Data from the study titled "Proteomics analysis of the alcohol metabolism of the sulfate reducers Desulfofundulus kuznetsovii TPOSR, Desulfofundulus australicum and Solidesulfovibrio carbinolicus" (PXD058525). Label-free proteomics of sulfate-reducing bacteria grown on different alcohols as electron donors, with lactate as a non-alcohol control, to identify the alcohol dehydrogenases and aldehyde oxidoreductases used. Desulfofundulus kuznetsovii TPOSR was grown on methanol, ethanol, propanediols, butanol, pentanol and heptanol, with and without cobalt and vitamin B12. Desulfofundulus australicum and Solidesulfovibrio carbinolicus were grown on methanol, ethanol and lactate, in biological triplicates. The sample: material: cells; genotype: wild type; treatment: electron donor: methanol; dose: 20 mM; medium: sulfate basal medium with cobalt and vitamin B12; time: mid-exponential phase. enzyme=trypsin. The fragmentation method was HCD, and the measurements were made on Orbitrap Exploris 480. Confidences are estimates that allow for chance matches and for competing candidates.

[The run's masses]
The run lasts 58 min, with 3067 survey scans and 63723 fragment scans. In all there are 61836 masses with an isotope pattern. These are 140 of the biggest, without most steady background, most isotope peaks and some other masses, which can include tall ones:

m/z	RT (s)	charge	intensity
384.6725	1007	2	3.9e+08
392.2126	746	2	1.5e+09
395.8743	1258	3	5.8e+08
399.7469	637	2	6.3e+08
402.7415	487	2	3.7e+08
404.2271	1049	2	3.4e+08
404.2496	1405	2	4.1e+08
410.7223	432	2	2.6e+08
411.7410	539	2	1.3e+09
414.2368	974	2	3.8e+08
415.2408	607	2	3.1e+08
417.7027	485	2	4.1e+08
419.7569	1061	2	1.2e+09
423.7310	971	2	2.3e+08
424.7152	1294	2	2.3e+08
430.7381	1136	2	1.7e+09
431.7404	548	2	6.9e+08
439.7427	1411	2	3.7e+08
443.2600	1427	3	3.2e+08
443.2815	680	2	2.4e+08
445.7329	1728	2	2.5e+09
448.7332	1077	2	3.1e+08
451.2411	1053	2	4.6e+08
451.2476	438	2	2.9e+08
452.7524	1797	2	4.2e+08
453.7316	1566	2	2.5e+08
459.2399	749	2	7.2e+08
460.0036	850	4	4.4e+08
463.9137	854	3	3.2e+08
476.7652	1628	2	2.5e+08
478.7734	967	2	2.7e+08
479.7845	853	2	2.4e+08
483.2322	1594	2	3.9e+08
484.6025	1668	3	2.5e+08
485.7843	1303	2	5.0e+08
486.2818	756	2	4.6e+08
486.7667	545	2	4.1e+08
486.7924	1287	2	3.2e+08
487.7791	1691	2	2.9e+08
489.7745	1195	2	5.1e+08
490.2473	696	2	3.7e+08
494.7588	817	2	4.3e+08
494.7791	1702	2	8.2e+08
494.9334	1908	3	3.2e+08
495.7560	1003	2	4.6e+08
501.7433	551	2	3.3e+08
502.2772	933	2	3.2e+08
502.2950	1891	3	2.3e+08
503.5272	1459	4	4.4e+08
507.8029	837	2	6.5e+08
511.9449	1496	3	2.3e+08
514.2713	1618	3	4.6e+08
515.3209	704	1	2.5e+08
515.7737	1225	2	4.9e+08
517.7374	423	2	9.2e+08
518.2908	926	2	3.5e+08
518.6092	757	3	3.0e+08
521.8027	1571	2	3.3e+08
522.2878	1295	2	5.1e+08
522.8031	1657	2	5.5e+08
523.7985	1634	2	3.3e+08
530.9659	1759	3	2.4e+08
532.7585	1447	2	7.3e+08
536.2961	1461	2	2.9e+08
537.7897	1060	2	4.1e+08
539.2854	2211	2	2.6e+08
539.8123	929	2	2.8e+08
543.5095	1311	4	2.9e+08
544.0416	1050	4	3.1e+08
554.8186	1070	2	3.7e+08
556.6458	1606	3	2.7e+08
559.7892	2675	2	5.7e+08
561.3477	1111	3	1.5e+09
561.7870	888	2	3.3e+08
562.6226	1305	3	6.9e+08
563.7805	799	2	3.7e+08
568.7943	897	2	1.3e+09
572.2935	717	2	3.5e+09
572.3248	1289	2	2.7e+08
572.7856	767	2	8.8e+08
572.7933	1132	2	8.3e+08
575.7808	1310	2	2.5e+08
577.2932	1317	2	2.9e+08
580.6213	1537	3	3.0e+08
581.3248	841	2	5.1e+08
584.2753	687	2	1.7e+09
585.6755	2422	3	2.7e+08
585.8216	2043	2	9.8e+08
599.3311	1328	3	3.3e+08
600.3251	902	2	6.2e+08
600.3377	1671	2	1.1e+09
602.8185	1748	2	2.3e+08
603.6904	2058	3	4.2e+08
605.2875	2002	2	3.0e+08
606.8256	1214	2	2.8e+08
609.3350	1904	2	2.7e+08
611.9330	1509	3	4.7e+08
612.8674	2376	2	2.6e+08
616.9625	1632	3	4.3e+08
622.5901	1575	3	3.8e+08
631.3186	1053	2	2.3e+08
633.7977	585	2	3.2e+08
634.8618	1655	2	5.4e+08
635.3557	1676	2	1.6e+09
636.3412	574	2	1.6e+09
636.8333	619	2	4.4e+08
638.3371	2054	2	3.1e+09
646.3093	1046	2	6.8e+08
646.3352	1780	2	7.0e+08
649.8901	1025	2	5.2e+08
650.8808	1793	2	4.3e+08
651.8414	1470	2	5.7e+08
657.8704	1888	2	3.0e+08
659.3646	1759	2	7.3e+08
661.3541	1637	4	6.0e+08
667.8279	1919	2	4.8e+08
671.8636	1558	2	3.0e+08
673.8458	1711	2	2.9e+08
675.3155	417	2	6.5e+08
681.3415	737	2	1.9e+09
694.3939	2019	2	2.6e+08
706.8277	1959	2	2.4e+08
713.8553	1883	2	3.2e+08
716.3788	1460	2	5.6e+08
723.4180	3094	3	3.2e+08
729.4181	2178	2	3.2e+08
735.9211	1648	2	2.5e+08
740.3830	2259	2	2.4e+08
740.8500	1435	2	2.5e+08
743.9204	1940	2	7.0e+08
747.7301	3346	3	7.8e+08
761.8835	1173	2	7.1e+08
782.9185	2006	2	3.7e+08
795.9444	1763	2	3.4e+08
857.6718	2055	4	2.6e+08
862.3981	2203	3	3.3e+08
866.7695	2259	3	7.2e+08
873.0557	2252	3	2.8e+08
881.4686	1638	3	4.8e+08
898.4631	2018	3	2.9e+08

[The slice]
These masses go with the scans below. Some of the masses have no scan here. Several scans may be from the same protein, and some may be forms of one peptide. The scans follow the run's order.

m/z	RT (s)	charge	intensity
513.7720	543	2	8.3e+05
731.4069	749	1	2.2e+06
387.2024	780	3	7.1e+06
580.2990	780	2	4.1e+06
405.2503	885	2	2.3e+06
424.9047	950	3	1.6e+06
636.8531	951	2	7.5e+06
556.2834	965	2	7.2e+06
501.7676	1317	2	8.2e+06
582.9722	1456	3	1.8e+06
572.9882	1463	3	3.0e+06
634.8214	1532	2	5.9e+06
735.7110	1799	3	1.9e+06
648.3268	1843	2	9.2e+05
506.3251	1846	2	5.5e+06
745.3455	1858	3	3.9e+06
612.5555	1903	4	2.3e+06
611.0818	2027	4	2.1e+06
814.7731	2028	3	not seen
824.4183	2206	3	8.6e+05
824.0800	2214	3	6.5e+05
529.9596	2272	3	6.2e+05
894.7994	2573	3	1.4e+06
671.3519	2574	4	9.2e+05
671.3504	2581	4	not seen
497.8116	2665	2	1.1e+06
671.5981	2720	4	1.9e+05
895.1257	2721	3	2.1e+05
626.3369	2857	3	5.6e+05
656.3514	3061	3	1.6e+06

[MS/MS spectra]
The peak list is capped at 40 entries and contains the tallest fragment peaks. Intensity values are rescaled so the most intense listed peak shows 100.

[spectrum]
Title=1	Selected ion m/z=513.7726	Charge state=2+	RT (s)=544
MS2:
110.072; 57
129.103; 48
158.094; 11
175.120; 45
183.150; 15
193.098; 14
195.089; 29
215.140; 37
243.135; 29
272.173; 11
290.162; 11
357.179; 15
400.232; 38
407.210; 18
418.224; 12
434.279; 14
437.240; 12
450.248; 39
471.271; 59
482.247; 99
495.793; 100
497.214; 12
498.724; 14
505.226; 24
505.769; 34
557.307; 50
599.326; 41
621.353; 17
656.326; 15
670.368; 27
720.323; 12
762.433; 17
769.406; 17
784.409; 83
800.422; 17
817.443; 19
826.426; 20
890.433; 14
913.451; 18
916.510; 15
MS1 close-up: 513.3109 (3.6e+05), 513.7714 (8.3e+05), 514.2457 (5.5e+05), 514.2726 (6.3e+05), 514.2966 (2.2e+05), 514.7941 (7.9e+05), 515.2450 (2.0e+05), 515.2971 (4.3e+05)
Potential peptides:
1. LENAQAGAPR 0.99
Protein: Alpha-amylase/alpha-mannosidase (C3Y92_19115, A0A4P6HQ37, Solidesulfovibrio carbinolicus)
Peak identities: 158.094 -> y1-NH3, 175.120 -> y1, 215.140 -> a2, 243.135 -> b2, 272.173 -> y2, 357.179 -> b3, 400.232 -> y4, 471.271 -> y5, 599.326 -> y6, 670.368 -> y7, 784.409 -> y8, 913.451 -> y9

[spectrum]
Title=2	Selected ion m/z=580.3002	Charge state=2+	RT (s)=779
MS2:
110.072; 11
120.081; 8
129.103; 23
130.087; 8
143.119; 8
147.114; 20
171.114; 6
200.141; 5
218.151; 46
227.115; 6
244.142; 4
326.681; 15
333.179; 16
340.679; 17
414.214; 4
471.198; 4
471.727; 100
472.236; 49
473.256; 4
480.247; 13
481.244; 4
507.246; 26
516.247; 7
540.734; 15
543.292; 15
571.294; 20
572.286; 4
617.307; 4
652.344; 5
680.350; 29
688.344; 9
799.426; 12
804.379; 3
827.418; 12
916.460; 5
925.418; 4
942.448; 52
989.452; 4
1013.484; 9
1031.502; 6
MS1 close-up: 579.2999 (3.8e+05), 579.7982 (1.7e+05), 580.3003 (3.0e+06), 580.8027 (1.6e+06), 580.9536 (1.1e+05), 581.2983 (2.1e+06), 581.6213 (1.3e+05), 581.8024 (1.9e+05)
Potential peptides:
1. SRLDAHFDAK 0.99
Protein: Alpha-amylase/alpha-mannosidase (C3Y92_19115, A0A4P6HQ37, Solidesulfovibrio carbinolicus)
Peak identities: 110.072 -> immonium H, 120.081 -> immonium F, 129.103 -> y1-H2O, 130.087 -> y1-NH3, 147.114 -> y1, 200.141 -> y2-H2O, 218.151 -> y2, 227.115 -> b2-NH3, 244.142 -> b2, 333.179 -> y3, 340.679 -> b6++, 414.214 -> b7++, 471.198 -> internal-DAHF, 471.727 -> b8++, 480.247 -> y4, 507.246 -> b9++, 543.292 -> b5, 571.294 -> precursor-H2O++, 617.307 -> y5, 680.350 -> b6, 688.344 -> y6, 799.426 -> a7, 827.418 -> b7, 916.460 -> y8, 925.418 -> b8-NH3, 942.448 -> b8, 1013.484 -> b9

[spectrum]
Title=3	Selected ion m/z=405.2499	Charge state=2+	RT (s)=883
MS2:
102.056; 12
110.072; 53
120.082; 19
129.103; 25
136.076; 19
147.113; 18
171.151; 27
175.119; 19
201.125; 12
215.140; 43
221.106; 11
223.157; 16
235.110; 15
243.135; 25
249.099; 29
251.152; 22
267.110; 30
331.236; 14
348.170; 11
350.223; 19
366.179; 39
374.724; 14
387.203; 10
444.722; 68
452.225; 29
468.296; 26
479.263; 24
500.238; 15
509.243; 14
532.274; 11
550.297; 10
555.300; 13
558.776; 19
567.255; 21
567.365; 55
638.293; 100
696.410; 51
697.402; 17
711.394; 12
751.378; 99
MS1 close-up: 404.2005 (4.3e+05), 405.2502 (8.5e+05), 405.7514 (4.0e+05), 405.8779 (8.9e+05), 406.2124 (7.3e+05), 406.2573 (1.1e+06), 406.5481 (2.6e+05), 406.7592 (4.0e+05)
Potential peptides:
1. LEVHLAK 0.85
2. none of these 0.15
Protein: 4-diphosphocytidyl-2-C-methyl-D-erythritol kinase (ispE, A0A4P6HIM9, Solidesulfovibrio carbinolicus)
Peak identities: 102.056 -> immonium E, 110.072 -> immonium H, 129.103 -> y1-H2O, 147.113 -> y1, 201.125 -> y2-NH3, 215.140 -> a2, 243.135 -> b2, 331.236 -> y3, 348.170 -> internal-EVH-H2O, 350.223 -> internal-VHL, 366.179 -> internal-EVH, 468.296 -> y4, 479.263 -> b4, 567.365 -> y5, 696.410 -> y6
Likely co-fragmented peptide: VVEHLADNYR [z=3] - 175.119 -> y1, 452.225 -> y3, 567.255 -> y4, 638.293 -> y5, 751.378 -> y6

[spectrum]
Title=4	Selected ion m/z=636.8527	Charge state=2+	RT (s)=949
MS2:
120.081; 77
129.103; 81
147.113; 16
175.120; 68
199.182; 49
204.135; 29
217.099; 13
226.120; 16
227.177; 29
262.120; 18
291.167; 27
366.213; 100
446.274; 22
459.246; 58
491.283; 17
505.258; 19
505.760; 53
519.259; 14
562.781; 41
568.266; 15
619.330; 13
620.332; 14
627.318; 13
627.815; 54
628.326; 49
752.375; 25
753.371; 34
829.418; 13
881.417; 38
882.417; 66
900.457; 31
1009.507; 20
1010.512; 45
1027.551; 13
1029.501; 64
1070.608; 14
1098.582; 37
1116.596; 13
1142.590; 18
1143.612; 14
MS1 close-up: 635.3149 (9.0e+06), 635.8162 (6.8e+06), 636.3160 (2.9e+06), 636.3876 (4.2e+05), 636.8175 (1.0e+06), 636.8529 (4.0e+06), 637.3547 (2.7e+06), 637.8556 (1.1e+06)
Potential peptides:
1. ILEADRESLAR 0.99
Protein: Alpha-amylase/alpha-mannosidase (C3Y92_19115, A0A4P6HQ37, Solidesulfovibrio carbinolicus)
Peak identities: 175.120 -> y1, 199.182 -> a2, 227.177 -> b2, 366.213 -> y6++, 446.274 -> y4, 459.246 -> y8++, 505.760 -> b9-NH3++, 829.418 -> y7-NH3, 900.457 -> y8-NH3, 1010.512 -> b9-NH3, 1027.551 -> b9, 1029.501 -> y9-NH3, 1098.582 -> b10, 1142.590 -> y10-NH3
Likely co-fragmented peptide: FNKEMESLSGK [z=2] - 147.113 -> y1, 204.135 -> y2, 262.120 -> b2, 291.167 -> y3, 491.283 -> y5, 519.259 -> b4, 620.332 -> y6

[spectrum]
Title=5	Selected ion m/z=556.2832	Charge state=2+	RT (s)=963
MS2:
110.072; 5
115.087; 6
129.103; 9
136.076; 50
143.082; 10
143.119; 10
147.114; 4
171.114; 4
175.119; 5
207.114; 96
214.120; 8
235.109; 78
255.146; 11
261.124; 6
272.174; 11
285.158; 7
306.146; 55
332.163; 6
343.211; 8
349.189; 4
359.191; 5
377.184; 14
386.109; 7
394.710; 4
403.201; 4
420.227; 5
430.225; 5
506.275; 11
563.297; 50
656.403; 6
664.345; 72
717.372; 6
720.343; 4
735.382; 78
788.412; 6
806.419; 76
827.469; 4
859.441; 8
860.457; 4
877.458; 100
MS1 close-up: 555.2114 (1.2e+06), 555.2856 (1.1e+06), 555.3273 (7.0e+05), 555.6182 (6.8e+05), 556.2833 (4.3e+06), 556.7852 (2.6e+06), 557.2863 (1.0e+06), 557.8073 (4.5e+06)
Potential peptides:
1. AYAAATGYAPR 0.99
Protein: 4-diphosphocytidyl-2-C-methyl-D-erythritol kinase (ispE, A0A4P6HIM9, Solidesulfovibrio carbinolicus)
Peak identities: 115.087 -> internal-AA-CO, 136.076 -> immonium Y, 143.082 -> internal-AA, 175.119 -> y1, 207.114 -> a2, 214.120 -> internal-AAA, 235.109 -> b2, 255.146 -> y2-NH3, 272.174 -> y2, 306.146 -> b3, 332.163 -> internal-YAP, 343.211 -> y3, 349.189 -> a4, 359.191 -> y7-H2O++, 377.184 -> b4, 394.710 -> y8-H2O++, 430.225 -> y9-H2O++, 506.275 -> y4, 563.297 -> y5, 664.345 -> y6, 717.372 -> y7-H2O, 735.382 -> y7, 788.412 -> y8-H2O, 806.419 -> y8, 859.441 -> y9-H2O, 877.458 -> y9

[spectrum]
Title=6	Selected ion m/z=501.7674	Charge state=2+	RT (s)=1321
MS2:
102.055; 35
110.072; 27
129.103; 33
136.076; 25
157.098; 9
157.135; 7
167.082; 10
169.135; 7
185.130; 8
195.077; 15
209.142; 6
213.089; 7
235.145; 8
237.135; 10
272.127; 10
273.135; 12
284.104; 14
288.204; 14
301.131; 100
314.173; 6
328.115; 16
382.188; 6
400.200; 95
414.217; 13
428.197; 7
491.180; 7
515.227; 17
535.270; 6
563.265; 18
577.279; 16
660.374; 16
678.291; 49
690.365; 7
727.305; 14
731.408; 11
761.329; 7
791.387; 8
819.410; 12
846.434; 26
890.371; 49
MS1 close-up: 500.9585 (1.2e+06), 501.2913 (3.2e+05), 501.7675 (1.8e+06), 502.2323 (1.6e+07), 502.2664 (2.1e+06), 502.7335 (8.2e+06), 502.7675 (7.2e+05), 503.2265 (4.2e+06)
Potential peptides:
1. GVDAGSLDIR 0.90
Protein: Alpha-amylase/alpha-mannosidase (C3Y92_19115, A0A4P6HQ37, Solidesulfovibrio carbinolicus)
Peak identities: 129.103 -> a2, 157.098 -> b2, 272.127 -> b3, 288.204 -> y2, 660.374 -> y6, 731.408 -> y7, 846.434 -> y8

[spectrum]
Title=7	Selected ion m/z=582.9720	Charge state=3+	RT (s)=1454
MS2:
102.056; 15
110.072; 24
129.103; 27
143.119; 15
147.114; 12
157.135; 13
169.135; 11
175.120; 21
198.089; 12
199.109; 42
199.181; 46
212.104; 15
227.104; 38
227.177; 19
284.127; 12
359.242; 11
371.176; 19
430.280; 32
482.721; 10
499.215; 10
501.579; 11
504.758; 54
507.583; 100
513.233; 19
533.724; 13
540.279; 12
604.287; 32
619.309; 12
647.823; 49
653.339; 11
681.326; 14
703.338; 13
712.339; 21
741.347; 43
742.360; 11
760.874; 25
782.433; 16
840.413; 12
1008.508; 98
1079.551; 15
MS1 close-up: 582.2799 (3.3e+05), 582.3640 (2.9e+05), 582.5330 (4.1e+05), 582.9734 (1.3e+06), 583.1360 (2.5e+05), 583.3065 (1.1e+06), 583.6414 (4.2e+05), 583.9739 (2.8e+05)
Potential peptides:
1. ILPEGSAAPAVHWNER 0.99
Protein: Alpha-amylase/alpha-mannosidase (C3Y92_19115, A0A4P6HQ37, Solidesulfovibrio carbinolicus)
Peak identities: 102.056 -> immonium E, 110.072 -> immonium H, 175.120 -> y1, 199.109 -> internal-PE-CO, 199.181 -> a2, 227.104 -> internal-PE, 227.177 -> b2, 284.127 -> internal-PEG, 371.176 -> y5++, 504.758 -> y8++, 507.583 -> y14+++, 513.233 -> internal-PEGSAA, 540.279 -> y9++, 604.287 -> y4, 619.309 -> y11++, 647.823 -> y12++, 703.338 -> y13-H2O++, 712.339 -> y13++, 741.347 -> y5, 760.874 -> y14++, 840.413 -> y6, 1008.508 -> y8, 1079.551 -> y9

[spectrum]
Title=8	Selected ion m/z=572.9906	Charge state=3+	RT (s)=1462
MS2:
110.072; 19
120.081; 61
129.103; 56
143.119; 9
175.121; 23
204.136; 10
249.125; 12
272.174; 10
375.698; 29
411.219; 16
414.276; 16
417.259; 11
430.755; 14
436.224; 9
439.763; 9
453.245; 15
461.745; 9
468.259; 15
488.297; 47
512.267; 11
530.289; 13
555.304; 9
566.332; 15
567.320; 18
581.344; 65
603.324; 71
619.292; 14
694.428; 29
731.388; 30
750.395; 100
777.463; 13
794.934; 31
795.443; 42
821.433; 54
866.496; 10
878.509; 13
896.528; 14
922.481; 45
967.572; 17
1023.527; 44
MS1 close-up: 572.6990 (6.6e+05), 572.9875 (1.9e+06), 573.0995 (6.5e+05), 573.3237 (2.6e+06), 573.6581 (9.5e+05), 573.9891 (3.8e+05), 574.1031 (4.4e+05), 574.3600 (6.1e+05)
Potential peptides:
1. KPGANLLTTAFDANKR 0.99
Protein: 4-diphosphocytidyl-2-C-methyl-D-erythritol kinase (ispE, A0A4P6HIM9, Solidesulfovibrio carbinolicus)
Peak identities: 120.081 -> immonium F, 175.121 -> y1, 375.698 -> y6++, 411.219 -> y7++, 417.259 -> y3, 439.763 -> b9-H2O++, 453.245 -> internal-PGANL, 461.745 -> y8++, 468.259 -> b5, 488.297 -> y4, 512.267 -> y9++, 530.289 -> y15+++, 566.332 -> internal-PGANLL, 581.344 -> b6, 603.324 -> y5, 694.428 -> b7, 750.395 -> y6, 777.463 -> b8-H2O, 794.934 -> y15++, 821.433 -> y7, 878.509 -> b9-H2O, 896.528 -> b9, 922.481 -> y8, 967.572 -> b10, 1023.527 -> y9

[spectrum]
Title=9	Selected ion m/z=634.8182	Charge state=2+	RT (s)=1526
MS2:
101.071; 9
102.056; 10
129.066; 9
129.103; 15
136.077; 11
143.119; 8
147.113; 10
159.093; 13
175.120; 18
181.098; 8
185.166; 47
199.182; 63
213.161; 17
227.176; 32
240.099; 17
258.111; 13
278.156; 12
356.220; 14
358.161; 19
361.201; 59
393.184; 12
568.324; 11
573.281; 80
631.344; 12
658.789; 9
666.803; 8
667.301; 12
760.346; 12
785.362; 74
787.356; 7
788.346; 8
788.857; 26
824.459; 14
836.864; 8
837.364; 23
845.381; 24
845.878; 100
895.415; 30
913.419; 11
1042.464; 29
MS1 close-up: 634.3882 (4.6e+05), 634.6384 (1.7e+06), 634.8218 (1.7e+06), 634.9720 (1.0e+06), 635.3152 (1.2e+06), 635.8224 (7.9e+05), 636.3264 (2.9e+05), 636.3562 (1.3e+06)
Potential peptides:
1. LIEQPDPDWR 0.99
Protein: Alpha-amylase/alpha-mannosidase (C3Y92_19115, A0A4P6HQ37, Solidesulfovibrio carbinolicus)
Peak identities: 101.071 -> immonium Q, 102.056 -> immonium E, 159.093 -> immonium W, 175.120 -> y1, 199.182 -> a2, 227.176 -> b2, 240.099 -> internal-EQ-H2O, 258.111 -> internal-EQ, 356.220 -> b3, 361.201 -> y2, 393.184 -> y6++, 573.281 -> y4, 785.362 -> y6, 895.415 -> y7-H2O, 913.419 -> y7, 1042.464 -> y8

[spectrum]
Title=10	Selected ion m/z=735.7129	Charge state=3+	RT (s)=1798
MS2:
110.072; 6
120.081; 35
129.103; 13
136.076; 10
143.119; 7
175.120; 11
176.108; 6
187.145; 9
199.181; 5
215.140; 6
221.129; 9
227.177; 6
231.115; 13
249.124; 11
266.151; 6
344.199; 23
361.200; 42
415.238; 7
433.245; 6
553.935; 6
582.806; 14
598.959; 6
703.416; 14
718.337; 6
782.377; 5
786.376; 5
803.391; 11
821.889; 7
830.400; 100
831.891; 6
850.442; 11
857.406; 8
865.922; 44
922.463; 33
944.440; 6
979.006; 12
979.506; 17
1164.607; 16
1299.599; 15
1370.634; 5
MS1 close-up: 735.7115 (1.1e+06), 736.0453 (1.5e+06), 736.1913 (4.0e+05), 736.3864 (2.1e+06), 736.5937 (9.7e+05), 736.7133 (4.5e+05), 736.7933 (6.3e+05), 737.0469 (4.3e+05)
Potential peptides:
1. FTILAPSQATAVSDNGRDWR 0.90
Protein: Alpha-amylase/alpha-mannosidase (C3Y92_19115, A0A4P6HQ37, Solidesulfovibrio carbinolicus)
Peak identities: 120.081 -> immonium F, 175.120 -> y1, 187.145 -> internal-TI-CO, 199.181 -> internal-IL-CO, 215.140 -> internal-TI, 221.129 -> a2, 227.177 -> internal-IL, 231.115 -> b2-H2O, 249.124 -> b2, 344.199 -> b3-H2O, 361.200 -> y2, 786.376 -> y6-NH3, 803.391 -> y6, 821.889 -> y15-NH3++, 830.400 -> y15++, 857.406 -> y16-NH3++, 865.922 -> y16++, 922.463 -> y17++, 979.006 -> y18++, 979.506 -> y18++ isotope

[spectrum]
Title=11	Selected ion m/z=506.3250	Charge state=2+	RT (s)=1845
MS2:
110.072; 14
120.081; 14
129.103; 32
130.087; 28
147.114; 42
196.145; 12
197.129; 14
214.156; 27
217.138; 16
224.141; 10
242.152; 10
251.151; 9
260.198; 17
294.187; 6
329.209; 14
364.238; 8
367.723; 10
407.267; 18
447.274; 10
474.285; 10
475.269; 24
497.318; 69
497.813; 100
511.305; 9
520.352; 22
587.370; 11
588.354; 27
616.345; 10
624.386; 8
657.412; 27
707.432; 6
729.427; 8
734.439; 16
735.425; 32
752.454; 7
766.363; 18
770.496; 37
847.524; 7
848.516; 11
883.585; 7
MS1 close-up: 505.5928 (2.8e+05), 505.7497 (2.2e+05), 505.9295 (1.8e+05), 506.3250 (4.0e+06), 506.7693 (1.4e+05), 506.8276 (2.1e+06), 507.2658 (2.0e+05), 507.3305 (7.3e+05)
Potential peptides:
1. QLLHLFLK 0.99
Protein: Alpha-amylase/alpha-mannosidase (C3Y92_19115, A0A4P6HQ37, Solidesulfovibrio carbinolicus)
Peak identities: 110.072 -> immonium H, 120.081 -> immonium F, 129.103 -> y1-H2O, 130.087 -> y1-NH3, 147.114 -> y1, 214.156 -> a2, 224.141 -> b2-H2O, 242.152 -> b2, 251.151 -> internal-LH, 260.198 -> y2, 294.187 -> b5-H2O++, 329.209 -> y5++, 364.238 -> internal-LLH, 367.723 -> b6-H2O++, 407.267 -> y3, 474.285 -> b4-H2O, 475.269 -> b4-NH3, 497.318 -> precursor-H2O++, 497.813 -> precursor-NH3++, 511.305 -> internal-LHLF, 520.352 -> y4, 587.370 -> b5-H2O, 588.354 -> b5-NH3, 657.412 -> y5, 734.439 -> b6-H2O, 735.425 -> b6-NH3, 752.454 -> b6, 770.496 -> y6, 847.524 -> b7-H2O, 883.585 -> y7

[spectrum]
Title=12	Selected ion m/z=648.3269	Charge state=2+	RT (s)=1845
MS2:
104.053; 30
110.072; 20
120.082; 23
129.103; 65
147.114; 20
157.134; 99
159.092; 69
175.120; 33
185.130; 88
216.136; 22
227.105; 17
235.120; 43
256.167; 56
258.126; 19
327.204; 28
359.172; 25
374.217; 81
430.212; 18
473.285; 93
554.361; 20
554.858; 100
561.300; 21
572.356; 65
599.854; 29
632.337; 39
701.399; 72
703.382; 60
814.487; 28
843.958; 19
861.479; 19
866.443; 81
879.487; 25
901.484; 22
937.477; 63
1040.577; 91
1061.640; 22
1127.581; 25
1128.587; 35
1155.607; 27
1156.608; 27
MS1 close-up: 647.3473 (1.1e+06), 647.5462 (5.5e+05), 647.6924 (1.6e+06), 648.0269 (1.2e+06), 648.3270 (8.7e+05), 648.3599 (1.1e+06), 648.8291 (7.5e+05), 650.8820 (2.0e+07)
Potential peptides:
1. TAWAYAALDASR 0.99
Protein: 4-diphosphocytidyl-2-C-methyl-D-erythritol kinase (ispE, A0A4P6HIM9, Solidesulfovibrio carbinolicus)
Peak identities: 159.092 -> immonium W, 175.120 -> y1, 256.167 -> internal-AAL, 359.172 -> b3, 430.212 -> b4, 561.300 -> y5, 632.337 -> y6, 703.382 -> y7, 866.443 -> y8, 937.477 -> y9

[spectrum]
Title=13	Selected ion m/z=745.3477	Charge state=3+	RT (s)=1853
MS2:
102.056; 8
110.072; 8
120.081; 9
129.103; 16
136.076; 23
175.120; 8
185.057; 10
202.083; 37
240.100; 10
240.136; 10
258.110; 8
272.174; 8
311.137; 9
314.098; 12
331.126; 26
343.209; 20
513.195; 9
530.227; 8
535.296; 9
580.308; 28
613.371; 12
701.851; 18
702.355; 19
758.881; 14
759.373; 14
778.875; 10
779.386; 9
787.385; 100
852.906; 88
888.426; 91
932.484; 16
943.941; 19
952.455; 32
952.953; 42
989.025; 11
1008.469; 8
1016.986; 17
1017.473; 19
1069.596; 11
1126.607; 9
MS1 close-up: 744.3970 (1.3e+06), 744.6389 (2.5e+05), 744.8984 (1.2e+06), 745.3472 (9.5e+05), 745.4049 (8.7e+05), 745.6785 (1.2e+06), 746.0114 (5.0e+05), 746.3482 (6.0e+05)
Potential peptides:
1. SNEQAMGNGADIWETMARPR 0.99
Protein: Alpha-amylase/alpha-mannosidase (C3Y92_19115, A0A4P6HQ37, Solidesulfovibrio carbinolicus)
Peak identities: 102.056 -> immonium E, 175.120 -> y1, 185.057 -> b2-NH3, 202.083 -> b2, 240.100 -> internal-EQ-H2O, 258.110 -> internal-EQ, 272.174 -> y2, 314.098 -> b3-NH3, 331.126 -> b3, 513.195 -> b5-NH3, 530.227 -> b5, 580.308 -> y9++, 701.851 -> y12++, 702.355 -> y12++ isotope, 758.881 -> y13++, 778.875 -> y14-NH3++, 787.385 -> y14++, 852.906 -> y15++, 888.426 -> y16++, 943.941 -> y17-NH3++, 952.455 -> y17++, 952.953 -> y17++ isotope, 1008.469 -> y18-NH3++

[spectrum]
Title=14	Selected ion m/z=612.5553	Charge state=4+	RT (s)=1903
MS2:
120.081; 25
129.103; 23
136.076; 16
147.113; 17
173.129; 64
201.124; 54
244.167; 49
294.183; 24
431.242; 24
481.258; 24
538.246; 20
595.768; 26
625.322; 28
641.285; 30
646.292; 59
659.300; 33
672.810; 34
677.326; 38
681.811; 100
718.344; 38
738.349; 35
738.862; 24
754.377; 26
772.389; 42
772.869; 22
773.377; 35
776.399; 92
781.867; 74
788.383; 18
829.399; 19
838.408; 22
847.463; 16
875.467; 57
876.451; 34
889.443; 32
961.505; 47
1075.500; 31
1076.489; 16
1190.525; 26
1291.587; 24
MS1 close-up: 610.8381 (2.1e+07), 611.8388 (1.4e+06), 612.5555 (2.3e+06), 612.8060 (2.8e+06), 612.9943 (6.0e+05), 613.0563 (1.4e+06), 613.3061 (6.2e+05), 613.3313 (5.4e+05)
Potential peptides:
1. LSESAGGGLLSLATDGETYGHHFK 0.99
Protein: Alpha-amylase/alpha-mannosidase (C3Y92_19115, A0A4P6HQ37, Solidesulfovibrio carbinolicus)
Peak identities: 120.081 -> immonium F, 129.103 -> y1-H2O, 136.076 -> immonium Y, 147.113 -> y1, 173.129 -> a2, 201.124 -> b2, 294.183 -> y2, 431.242 -> y3, 595.768 -> y10++, 625.322 -> y5, 641.285 -> b8-H2O, 646.292 -> y11++, 659.300 -> b8, 672.810 -> y12-H2O++, 681.811 -> y12++, 738.349 -> y13++, 754.377 -> b9-H2O, 772.389 -> b9, 772.869 -> y14-H2O++, 773.377 -> y14-H2O++ isotope, 781.867 -> y14++, 788.383 -> y6, 829.399 -> y15-H2O++, 838.408 -> y15++, 889.443 -> y7, 1075.500 -> y9, 1190.525 -> y10, 1291.587 -> y11
Likely co-fragmented peptide: ERYDLVVPTAYLGDPK [z=3] - 244.167 -> y2, 677.326 -> b5, 776.399 -> b6, 875.467 -> b7, 961.505 -> y9

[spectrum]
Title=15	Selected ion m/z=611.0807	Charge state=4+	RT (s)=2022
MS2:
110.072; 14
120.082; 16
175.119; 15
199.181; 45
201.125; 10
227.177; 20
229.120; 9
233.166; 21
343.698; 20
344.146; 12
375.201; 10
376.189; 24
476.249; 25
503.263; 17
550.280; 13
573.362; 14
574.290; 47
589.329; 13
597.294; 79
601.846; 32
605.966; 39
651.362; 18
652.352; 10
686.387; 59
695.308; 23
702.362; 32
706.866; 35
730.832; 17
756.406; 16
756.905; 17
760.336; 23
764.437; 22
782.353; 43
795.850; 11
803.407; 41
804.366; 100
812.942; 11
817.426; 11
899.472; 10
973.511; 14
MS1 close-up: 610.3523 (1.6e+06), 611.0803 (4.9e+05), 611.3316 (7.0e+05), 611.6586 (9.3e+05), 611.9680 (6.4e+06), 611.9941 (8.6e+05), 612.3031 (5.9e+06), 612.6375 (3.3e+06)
Potential peptides:
1. LGHGNALAQIYHHVIMPLATER 0.90
Protein: Alpha-amylase/alpha-mannosidase (C3Y92_19115, A0A4P6HQ37, Solidesulfovibrio carbinolicus)
Peak identities: 110.072 -> immonium H, 175.119 -> y1, 343.698 -> y6++, 476.249 -> y4, 550.280 -> b6, 589.329 -> y5, 652.352 -> y11++, 686.387 -> y6, 706.866 -> b13++, 756.406 -> b14++, 756.905 -> b14++ isotope, 812.942 -> b15++, 817.426 -> y7

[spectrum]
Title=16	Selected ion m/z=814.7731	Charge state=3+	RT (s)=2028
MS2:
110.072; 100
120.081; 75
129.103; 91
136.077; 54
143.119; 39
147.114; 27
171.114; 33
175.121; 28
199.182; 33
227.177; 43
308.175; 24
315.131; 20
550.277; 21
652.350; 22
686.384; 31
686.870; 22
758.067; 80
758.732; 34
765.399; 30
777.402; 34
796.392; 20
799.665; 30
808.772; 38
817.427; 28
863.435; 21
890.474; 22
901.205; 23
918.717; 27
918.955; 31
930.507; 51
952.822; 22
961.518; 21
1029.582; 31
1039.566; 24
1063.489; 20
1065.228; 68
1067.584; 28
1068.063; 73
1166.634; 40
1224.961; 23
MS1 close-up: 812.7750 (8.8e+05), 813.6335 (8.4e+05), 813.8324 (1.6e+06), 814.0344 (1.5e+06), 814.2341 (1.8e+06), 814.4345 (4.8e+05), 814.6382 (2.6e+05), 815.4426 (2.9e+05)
Relative to scan 15, the neutral mass is about 1.00 Da heavier. Shared peaks include that scan's b6, y1, y6, y7 and y11++.
Potential peptides:
1. LGHGNALAQ(deam)IYHHVIMPLATER 0.80
2. LGHGNALAQIYHHVIMPLATER at M+1 0.05
3. none of these 0.15
A deamidated peptide is hard to tell from a heavier isotope of the unmodified one.
Protein: Alpha-amylase/alpha-mannosidase (C3Y92_19115, A0A4P6HQ37, Solidesulfovibrio carbinolicus)
Peak identities (top candidate): 110.072 -> immonium H, 136.077 -> immonium Y, 143.119 -> a2, 171.114 -> b2, 175.121 -> y1, 308.175 -> b3, 550.277 -> b6, 652.350 -> y11++, 686.384 -> y6, 758.067 -> y20+++, 808.772 -> precursor-H2O+++, 817.427 -> y7, 863.435 -> b9, 890.474 -> y15++, 918.955 -> b17-NH3++, 930.507 -> y8, 1029.582 -> y9, 1039.566 -> y18++, 1068.063 -> y19++, 1166.634 -> y10

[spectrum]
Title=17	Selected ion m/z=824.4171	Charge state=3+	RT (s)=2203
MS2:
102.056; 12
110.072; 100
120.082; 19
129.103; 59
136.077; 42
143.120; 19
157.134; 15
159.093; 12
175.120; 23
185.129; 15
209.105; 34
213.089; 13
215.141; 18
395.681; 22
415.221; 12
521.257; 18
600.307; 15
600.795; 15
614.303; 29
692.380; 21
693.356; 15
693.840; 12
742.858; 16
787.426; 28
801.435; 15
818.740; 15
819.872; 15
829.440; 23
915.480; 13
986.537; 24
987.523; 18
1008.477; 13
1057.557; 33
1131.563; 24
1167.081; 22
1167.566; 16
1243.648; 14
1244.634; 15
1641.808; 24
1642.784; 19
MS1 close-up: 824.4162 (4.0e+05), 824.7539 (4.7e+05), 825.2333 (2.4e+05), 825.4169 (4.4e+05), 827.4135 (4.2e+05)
Potential peptides:
1. HAAELGLHPDWWAAQNALWQR at M+1 0.99
Protein: Alpha-amylase/alpha-mannosidase (C3Y92_19115, A0A4P6HQ37, Solidesulfovibrio carbinolicus)
Peak identities: 102.056 -> immonium E, 110.072 -> immonium H, 157.134 -> internal-AL-CO, 159.093 -> immonium W, 175.120 -> y1, 185.129 -> internal-AL, 209.105 -> b2, 213.089 -> internal-PD, 415.221 -> b8++, 521.257 -> b10++, 614.303 -> b11++, 692.380 -> b7, 742.858 -> b13++, 787.426 -> y6, 829.440 -> b8, 915.480 -> y7, 986.537 -> y8, 1057.557 -> y9, 1131.563 -> y19++, 1167.081 -> y20++, 1243.648 -> y10, 1641.808 -> y13

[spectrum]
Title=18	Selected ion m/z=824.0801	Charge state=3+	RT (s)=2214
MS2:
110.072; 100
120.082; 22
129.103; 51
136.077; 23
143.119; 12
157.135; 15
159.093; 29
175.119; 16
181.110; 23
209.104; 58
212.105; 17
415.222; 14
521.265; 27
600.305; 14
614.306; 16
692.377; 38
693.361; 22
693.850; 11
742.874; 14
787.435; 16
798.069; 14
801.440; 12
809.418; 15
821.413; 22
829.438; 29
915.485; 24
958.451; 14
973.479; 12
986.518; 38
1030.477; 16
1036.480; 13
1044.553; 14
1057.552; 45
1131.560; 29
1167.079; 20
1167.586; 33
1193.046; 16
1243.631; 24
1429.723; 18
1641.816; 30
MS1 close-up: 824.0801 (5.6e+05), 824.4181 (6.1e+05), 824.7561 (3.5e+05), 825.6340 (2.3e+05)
Potential peptides:
1. HAAELGLHPDWWAAQNALWQR 0.99
Protein: Alpha-amylase/alpha-mannosidase (C3Y92_19115, A0A4P6HQ37, Solidesulfovibrio carbinolicus)
Peak identities: 110.072 -> immonium H, 159.093 -> immonium W, 175.119 -> y1, 181.110 -> a2, 209.104 -> b2, 415.222 -> b8++, 521.265 -> b10++, 614.306 -> b11++, 692.377 -> b7, 742.874 -> b13++, 787.435 -> y6, 801.440 -> a8, 821.413 -> y13++, 829.438 -> b8, 915.485 -> y7, 986.518 -> y8, 1057.552 -> y9, 1131.560 -> y19++, 1167.079 -> y20++, 1167.586 -> y20++ isotope, 1243.631 -> y10, 1429.723 -> y11, 1641.816 -> y13

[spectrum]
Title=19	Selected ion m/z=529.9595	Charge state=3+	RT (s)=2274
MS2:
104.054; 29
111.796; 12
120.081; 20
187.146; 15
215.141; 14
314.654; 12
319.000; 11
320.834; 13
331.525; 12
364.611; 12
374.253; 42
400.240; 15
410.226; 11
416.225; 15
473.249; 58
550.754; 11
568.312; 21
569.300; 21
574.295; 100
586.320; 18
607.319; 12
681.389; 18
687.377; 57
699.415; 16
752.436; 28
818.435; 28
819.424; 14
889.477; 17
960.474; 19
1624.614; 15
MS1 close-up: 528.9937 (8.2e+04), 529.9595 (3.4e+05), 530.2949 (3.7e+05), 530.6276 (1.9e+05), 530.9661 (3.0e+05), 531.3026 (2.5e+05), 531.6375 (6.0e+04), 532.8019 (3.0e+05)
Potential peptides:
1. QTATLALAMLTGSGPR 0.90
Protein: 4-diphosphocytidyl-2-C-methyl-D-erythritol kinase (ispE, A0A4P6HIM9, Solidesulfovibrio carbinolicus)
Peak identities: 104.054 -> immonium M, 187.146 -> internal-TL-CO, 215.141 -> internal-TL, 416.225 -> y4, 473.249 -> y5, 568.312 -> b6-H2O, 569.300 -> b6-NH3, 574.295 -> y6, 586.320 -> b6, 681.389 -> b7-H2O, 687.377 -> y7, 699.415 -> b7, 752.436 -> b8-H2O, 818.435 -> y8

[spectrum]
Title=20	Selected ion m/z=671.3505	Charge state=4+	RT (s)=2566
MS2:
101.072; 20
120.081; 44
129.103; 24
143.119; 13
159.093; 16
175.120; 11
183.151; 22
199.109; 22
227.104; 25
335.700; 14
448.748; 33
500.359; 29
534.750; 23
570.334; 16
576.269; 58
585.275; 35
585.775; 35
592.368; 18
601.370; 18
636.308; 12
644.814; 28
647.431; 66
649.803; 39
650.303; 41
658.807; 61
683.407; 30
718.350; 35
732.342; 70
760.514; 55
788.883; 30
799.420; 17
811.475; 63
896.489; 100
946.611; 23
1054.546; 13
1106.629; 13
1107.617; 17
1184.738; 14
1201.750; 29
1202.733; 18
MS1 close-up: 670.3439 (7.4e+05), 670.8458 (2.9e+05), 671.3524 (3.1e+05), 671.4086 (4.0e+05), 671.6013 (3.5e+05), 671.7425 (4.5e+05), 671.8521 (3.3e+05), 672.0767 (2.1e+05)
Potential peptides:
1. RPNGYHDIDTFFLPLPEPADVLR 0.90
Protein: 4-diphosphocytidyl-2-C-methyl-D-erythritol kinase (ispE, A0A4P6HIM9, Solidesulfovibrio carbinolicus)
Peak identities: 120.081 -> immonium F, 175.120 -> y1, 199.109 -> internal-PE-CO, 227.104 -> internal-PE, 335.700 -> y6++, 448.748 -> y8++, 534.750 -> b9++, 576.269 -> b10-H2O++, 585.275 -> b10++, 585.775 -> b10++ isotope, 649.803 -> b11-H2O++, 650.303 -> b11-NH3++, 658.807 -> b11++, 732.342 -> b12++, 788.883 -> b13++, 896.489 -> y8, 1106.629 -> y10
Likely co-fragmented peptide: KLAEQLQPGTSVLFVLIR [z=3] - 500.359 -> y4, 647.431 -> y5, 760.514 -> y6, 811.475 -> b7, 946.611 -> y8

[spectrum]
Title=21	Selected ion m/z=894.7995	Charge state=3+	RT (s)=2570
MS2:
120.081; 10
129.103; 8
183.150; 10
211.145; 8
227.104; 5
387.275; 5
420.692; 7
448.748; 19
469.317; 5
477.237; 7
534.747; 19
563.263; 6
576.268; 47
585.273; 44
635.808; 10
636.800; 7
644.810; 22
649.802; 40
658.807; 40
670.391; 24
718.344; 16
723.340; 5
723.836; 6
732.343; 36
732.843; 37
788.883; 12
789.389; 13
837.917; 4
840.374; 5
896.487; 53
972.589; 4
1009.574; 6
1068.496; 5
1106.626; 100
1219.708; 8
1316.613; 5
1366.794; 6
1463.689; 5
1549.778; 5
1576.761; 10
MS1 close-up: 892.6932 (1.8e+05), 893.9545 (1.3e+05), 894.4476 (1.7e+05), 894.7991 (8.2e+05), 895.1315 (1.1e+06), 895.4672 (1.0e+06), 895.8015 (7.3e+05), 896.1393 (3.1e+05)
Same neutral mass as scan 20, in a different charge state and at about the same time. Recurring here: that scan's b9++, b10++, b11++, b12++, b13++, y8, y8++ and y10.
Potential peptides:
1. RPNGYHDIDTFFLPLPEPADVLR 0.99
Protein: 4-diphosphocytidyl-2-C-methyl-D-erythritol kinase (ispE, A0A4P6HIM9, Solidesulfovibrio carbinolicus)
Peak identities: 120.081 -> immonium F, 183.150 -> internal-LP-CO, 211.145 -> internal-LP, 227.104 -> internal-PE, 387.275 -> y3, 420.692 -> b7++, 448.748 -> y8++, 477.237 -> b8++, 534.747 -> b9++, 576.268 -> b10-H2O++, 585.273 -> b10++, 649.802 -> b11-H2O++, 658.807 -> b11++, 670.391 -> y6, 723.340 -> b12-H2O++, 723.836 -> b12-NH3++, 732.343 -> b12++, 732.843 -> b12++ isotope, 788.883 -> b13++, 789.389 -> b13++ isotope, 840.374 -> b7, 896.487 -> y8, 1009.574 -> y9, 1068.496 -> b9, 1106.626 -> y10, 1219.708 -> y11, 1316.613 -> b11, 1366.794 -> y12, 1463.689 -> b12, 1576.761 -> b13

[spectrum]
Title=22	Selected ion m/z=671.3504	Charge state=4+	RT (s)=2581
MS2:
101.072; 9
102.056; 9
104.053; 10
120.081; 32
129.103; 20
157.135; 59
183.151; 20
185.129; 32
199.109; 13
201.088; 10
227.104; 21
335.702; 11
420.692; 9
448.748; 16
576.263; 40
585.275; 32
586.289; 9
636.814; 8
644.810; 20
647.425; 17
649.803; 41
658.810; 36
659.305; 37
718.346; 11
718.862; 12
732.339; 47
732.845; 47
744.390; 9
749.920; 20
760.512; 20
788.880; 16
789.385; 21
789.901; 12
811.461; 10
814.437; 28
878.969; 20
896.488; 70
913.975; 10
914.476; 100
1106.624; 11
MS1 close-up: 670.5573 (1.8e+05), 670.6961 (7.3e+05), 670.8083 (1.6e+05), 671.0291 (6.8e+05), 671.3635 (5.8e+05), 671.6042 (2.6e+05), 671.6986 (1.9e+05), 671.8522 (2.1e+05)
Same precursor as scan 20 and at about the same time. Shared peaks include that scan's b10++, b11++, b12++, b13++, y6++, y8, y8++ and y10.
Potential peptides:
1. RPNGYHDIDTFFLPLPEPADVLR 0.90
Protein: 4-diphosphocytidyl-2-C-methyl-D-erythritol kinase (ispE, A0A4P6HIM9, Solidesulfovibrio carbinolicus)
Peak identities: 102.056 -> immonium E, 120.081 -> immonium F, 335.702 -> y6++, 420.692 -> b7++, 448.748 -> y8++, 576.263 -> b10-H2O++, 585.275 -> b10++, 649.803 -> b11-H2O++, 658.810 -> b11++, 732.339 -> b12++, 732.845 -> b12++ isotope, 788.880 -> b13++, 789.385 -> b13++ isotope, 896.488 -> y8, 1106.624 -> y10

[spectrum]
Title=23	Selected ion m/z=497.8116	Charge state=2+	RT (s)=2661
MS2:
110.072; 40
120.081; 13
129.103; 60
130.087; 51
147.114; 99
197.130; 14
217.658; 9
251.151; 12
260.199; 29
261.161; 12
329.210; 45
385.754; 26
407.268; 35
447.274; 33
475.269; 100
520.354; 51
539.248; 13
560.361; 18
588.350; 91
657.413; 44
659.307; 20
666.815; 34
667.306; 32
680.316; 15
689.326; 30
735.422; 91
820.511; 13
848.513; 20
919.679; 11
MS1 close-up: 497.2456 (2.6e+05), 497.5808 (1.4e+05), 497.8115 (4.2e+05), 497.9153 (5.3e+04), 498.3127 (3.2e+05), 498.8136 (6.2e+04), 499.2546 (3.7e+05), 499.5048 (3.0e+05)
Relative to scan 11, this peptide measures about 17.03 Da lighter. The peaks in common include scan 11's y1, y2, y3, y4, y5 and y5++. Shifted by that mass: that scan's b6 to 735.422.
Potential peptides:
1. (pyro)-QLLHLFLK 0.99
Protein: Alpha-amylase/alpha-mannosidase (C3Y92_19115, A0A4P6HQ37, Solidesulfovibrio carbinolicus)
Peak identities: 110.072 -> immonium H, 120.081 -> immonium F, 129.103 -> y1-H2O, 130.087 -> y1-NH3, 147.114 -> y1, 197.130 -> a2, 251.151 -> internal-LH, 260.199 -> y2, 261.161 -> internal-LF, 329.210 -> y5++, 385.754 -> y6++, 407.268 -> y3, 447.274 -> a4, 475.269 -> b4, 520.354 -> y4, 560.361 -> a5, 588.350 -> b5, 657.413 -> y5, 735.422 -> b6, 820.511 -> a7, 848.513 -> b7

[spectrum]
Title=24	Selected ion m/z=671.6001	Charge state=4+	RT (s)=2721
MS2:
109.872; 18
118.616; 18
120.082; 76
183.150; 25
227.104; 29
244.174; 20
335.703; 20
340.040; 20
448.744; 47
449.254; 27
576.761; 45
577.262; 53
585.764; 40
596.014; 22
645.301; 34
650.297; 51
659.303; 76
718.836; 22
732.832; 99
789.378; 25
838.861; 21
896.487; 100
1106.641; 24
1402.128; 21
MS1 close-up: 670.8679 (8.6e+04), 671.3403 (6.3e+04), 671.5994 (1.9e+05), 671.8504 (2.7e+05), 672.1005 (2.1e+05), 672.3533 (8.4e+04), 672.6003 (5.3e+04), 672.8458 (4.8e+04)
Relative to scan 21, the neutral mass is about 0.99 Da heavier. Shared peaks include scan 21's y8, y8++ and y10. Shifted by that mass, divided by the ion's charge: scan 21's b10++ to 585.764, b11++ to 659.303, b12++ to 732.832, b13++ to 789.378.
Potential peptides:
1. RPN(deam)GYHDIDTFFLPLPEPADVLR 0.75
2. none of these 0.25
Protein: 4-diphosphocytidyl-2-C-methyl-D-erythritol kinase (ispE, A0A4P6HIM9, Solidesulfovibrio carbinolicus), if the peptide is right
Peak identities: 120.082 -> immonium F, 227.104 -> internal-PE, 335.703 -> y6++, 448.744 -> y8++, 576.761 -> b10-H2O++, 577.262 -> b10-NH3++, 585.764 -> b10++, 650.297 -> b11-H2O++, 659.303 -> b11++, 732.832 -> b12++, 789.378 -> b13++, 896.487 -> y8, 1106.641 -> y10

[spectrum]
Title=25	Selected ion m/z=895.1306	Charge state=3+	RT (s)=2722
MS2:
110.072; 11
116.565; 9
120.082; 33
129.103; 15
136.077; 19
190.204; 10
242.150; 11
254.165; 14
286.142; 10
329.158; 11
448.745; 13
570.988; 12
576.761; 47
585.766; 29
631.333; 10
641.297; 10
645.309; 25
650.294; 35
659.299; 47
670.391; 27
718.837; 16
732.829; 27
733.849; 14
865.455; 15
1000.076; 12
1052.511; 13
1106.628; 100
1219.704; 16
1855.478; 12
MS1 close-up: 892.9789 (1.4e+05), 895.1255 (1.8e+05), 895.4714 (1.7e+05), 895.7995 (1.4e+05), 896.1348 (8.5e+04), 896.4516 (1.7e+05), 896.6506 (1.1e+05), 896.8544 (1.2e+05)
Against scan 21, the neutral mass is about 0.99 Da heavier. Recurring here: scan 21's y6, y8++, y10 and y11. Shifted by that mass, divided by the ion's charge: that scan's b10++ to 585.766, b11++ to 659.299, b12++ to 732.829.
Potential peptides:
1. RPN(deam)GYHDIDTFFLPLPEPADVLR 0.75
2. none of these 0.25
Protein: 4-diphosphocytidyl-2-C-methyl-D-erythritol kinase (ispE, A0A4P6HIM9, Solidesulfovibrio carbinolicus), if the peptide is right
Peak identities: 110.072 -> immonium H, 120.082 -> immonium F, 136.077 -> immonium Y, 254.165 -> b2, 286.142 -> internal-ADV, 448.745 -> y8++, 576.761 -> b10-H2O++, 585.766 -> b10++, 650.294 -> b11-H2O++, 659.299 -> b11++, 670.391 -> y6, 732.829 -> b12++, 865.455 -> y15++, 1106.628 -> y10, 1219.704 -> y11

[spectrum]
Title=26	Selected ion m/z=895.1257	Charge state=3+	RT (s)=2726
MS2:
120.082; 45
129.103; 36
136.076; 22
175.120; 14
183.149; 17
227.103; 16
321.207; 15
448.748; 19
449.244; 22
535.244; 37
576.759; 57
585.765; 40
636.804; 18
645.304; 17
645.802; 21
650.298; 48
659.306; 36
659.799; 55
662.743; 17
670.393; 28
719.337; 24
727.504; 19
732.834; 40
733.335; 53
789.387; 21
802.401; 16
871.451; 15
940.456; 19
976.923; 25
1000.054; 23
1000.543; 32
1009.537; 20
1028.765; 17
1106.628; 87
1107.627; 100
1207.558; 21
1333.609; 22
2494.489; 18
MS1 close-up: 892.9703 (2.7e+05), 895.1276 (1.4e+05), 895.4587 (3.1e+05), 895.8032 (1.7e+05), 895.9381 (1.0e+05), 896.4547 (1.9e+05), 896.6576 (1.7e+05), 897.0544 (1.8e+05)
Against scan 21, this peptide measures about 0.98 Da heavier. Shared peaks include scan 21's y6, y8++ and y10. Shifted by that mass, divided by the ion's charge: that scan's b9++ to 535.244, b10++ to 585.765, b11++ to 659.306, b12++ to 732.834, b13++ to 789.387.
Potential peptides:
1. RPN(deam)GYHDIDTFFLPLPEPADVLR 0.80
2. none of these 0.20
Protein: 4-diphosphocytidyl-2-C-methyl-D-erythritol kinase (ispE, A0A4P6HIM9, Solidesulfovibrio carbinolicus), if the peptide is right
Peak identities: 120.082 -> immonium F, 136.076 -> immonium Y, 175.120 -> y1, 227.103 -> internal-PE, 448.748 -> y8++, 535.244 -> b9++, 576.759 -> b10-H2O++, 585.765 -> b10++, 650.298 -> b11-H2O++, 659.306 -> b11++, 670.393 -> y6, 732.834 -> b12++, 733.335 -> b12++ isotope, 789.387 -> b13++, 1106.628 -> y10, 1107.627 -> y10 isotope

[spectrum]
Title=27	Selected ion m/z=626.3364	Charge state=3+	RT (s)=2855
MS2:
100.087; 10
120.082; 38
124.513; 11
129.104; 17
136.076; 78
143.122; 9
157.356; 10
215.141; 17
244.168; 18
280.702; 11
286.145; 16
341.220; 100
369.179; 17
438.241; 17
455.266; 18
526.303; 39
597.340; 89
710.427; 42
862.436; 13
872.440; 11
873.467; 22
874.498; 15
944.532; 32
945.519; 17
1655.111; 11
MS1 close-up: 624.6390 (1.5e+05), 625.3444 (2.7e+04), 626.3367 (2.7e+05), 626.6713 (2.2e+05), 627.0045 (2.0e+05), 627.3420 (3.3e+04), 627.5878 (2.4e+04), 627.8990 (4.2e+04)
Potential peptides:
1. DGLTLTNFAAYLAANPPK 0.99
Protein: Alpha-amylase/alpha-mannosidase (C3Y92_19115, A0A4P6HQ37, Solidesulfovibrio carbinolicus)
Peak identities: 120.082 -> immonium F, 129.104 -> y1-H2O, 136.076 -> immonium Y, 215.141 -> internal-LT, 244.168 -> y2, 286.145 -> b3, 341.220 -> y3, 369.179 -> b4-H2O, 438.241 -> y4-NH3, 455.266 -> y4, 526.303 -> y5, 597.340 -> y6, 710.427 -> y7, 862.436 -> b8, 944.532 -> y9

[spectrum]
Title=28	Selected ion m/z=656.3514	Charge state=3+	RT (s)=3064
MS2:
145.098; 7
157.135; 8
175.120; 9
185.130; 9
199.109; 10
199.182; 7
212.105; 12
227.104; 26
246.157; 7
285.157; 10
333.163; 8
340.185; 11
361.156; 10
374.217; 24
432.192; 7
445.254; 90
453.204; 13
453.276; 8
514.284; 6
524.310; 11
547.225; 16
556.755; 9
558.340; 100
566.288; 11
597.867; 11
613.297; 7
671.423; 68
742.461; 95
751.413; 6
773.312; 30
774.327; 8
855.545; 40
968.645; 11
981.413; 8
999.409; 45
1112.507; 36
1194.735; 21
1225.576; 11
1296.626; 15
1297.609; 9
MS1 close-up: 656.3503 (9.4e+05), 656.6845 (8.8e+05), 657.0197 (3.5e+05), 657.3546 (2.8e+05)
Potential peptides:
1. ATGMADPEPEILAILAQAR 0.99
Protein: Alpha-amylase/alpha-mannosidase (C3Y92_19115, A0A4P6HQ37, Solidesulfovibrio carbinolicus)
Peak identities: 145.098 -> a2, 157.135 -> internal-LA-CO, 175.120 -> y1, 185.130 -> internal-LA, 199.109 -> internal-PE-CO, 212.105 -> b3-H2O, 227.104 -> internal-PE, 246.157 -> y2, 333.163 -> a4, 361.156 -> b4, 374.217 -> y3, 432.192 -> b5, 445.254 -> y4, 453.204 -> internal-PEPE, 453.276 -> internal-PEIL, 524.310 -> internal-PEILA, 547.225 -> b6, 558.340 -> y5, 566.288 -> internal-PEPEI, 597.867 -> y11++, 671.423 -> y6, 742.461 -> y7, 773.312 -> b8, 855.545 -> y8, 981.413 -> b10-H2O, 999.409 -> b10, 1112.507 -> b11, 1194.735 -> y11, 1225.576 -> b12, 1296.626 -> b13

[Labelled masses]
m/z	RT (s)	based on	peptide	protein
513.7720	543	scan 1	LENAQAGAPR	Alpha-amylase/alpha-mannosidase (A0A4P6HQ37)
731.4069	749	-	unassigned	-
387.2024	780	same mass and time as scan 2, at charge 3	SRLDAHFDAK	Alpha-amylase/alpha-mannosidase (A0A4P6HQ37)
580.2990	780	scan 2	SRLDAHFDAK	Alpha-amylase/alpha-mannosidase (A0A4P6HQ37)
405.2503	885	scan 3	LEVHLAK	ispE
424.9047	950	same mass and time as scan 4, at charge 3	ILEADRESLAR	Alpha-amylase/alpha-mannosidase (A0A4P6HQ37)
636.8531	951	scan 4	ILEADRESLAR	Alpha-amylase/alpha-mannosidase (A0A4P6HQ37)
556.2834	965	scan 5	AYAAATGYAPR	ispE
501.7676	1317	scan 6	GVDAGSLDIR	Alpha-amylase/alpha-mannosidase (A0A4P6HQ37)
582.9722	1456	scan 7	ILPEGSAAPAVHWNER	Alpha-amylase/alpha-mannosidase (A0A4P6HQ37)
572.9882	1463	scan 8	KPGANLLTTAFDANKR	ispE
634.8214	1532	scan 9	LIEQPDPDWR	Alpha-amylase/alpha-mannosidase (A0A4P6HQ37)
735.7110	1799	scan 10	FTILAPSQATAVSDNGRDWR	Alpha-amylase/alpha-mannosidase (A0A4P6HQ37)
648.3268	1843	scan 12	TAWAYAALDASR	ispE
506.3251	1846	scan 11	QLLHLFLK	Alpha-amylase/alpha-mannosidase (A0A4P6HQ37)
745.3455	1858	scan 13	SNEQAMGNGADIWETMARPR	Alpha-amylase/alpha-mannosidase (A0A4P6HQ37)
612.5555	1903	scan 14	LSESAGGGLLSLATDGETYGHHFK	Alpha-amylase/alpha-mannosidase (A0A4P6HQ37)
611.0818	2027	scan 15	LGHGNALAQIYHHVIMPLATER	Alpha-amylase/alpha-mannosidase (A0A4P6HQ37)
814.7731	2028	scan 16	LGHGNALAQ(deam)IYHHVIMPLATER (uncertain)	Alpha-amylase/alpha-mannosidase (A0A4P6HQ37)
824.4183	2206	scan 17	HAAELGLHPDWWAAQNALWQR at M+1	Alpha-amylase/alpha-mannosidase (A0A4P6HQ37)
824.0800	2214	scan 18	HAAELGLHPDWWAAQNALWQR	Alpha-amylase/alpha-mannosidase (A0A4P6HQ37)
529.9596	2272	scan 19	QTATLALAMLTGSGPR	ispE
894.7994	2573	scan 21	RPNGYHDIDTFFLPLPEPADVLR	ispE
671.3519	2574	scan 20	RPNGYHDIDTFFLPLPEPADVLR	ispE
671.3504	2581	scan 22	RPNGYHDIDTFFLPLPEPADVLR	ispE
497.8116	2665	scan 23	(pyro)-QLLHLFLK	Alpha-amylase/alpha-mannosidase (A0A4P6HQ37)
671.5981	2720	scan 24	RPN(deam)GYHDIDTFFLPLPEPADVLR (uncertain)	ispE, if the peptide is right
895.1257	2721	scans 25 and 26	RPN(deam)GYHDIDTFFLPLPEPADVLR (uncertain)	ispE, if the peptide is right
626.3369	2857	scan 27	DGLTLTNFAAYLAANPPK	Alpha-amylase/alpha-mannosidase (A0A4P6HQ37)
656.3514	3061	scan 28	ATGMADPEPEILAILAQAR	Alpha-amylase/alpha-mannosidase (A0A4P6HQ37)

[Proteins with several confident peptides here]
- Scans 1, 2, 4, 6, 7, 9, 10, 11, 13, 14, 15, 16, 17, 18, 23, 27 and 28: 14 peptides of Alpha-amylase/alpha-mannosidase (C3Y92_19115, A0A4P6HQ37, Solidesulfovibrio carbinolicus). These scans cover residues 24-39, 93-125, 171-200, 242-265, 283-300, 351-360, 450-488, 529-538, 666-673, 696-705 and 713-733 of its 751 residues.
- Scans 3, 5, 8, 12, 19, 20, 21 and 22: 6 peptides of 4-diphosphocytidyl-2-C-methyl-D-erythritol kinase (ispE, A0A4P6HIM9, Solidesulfovibrio carbinolicus). These scans cover residues 29-51, 83-100, 188-199, 204-219 and 275-290 of its 296 residues. Scans 24, 25 and 26 may belong here too.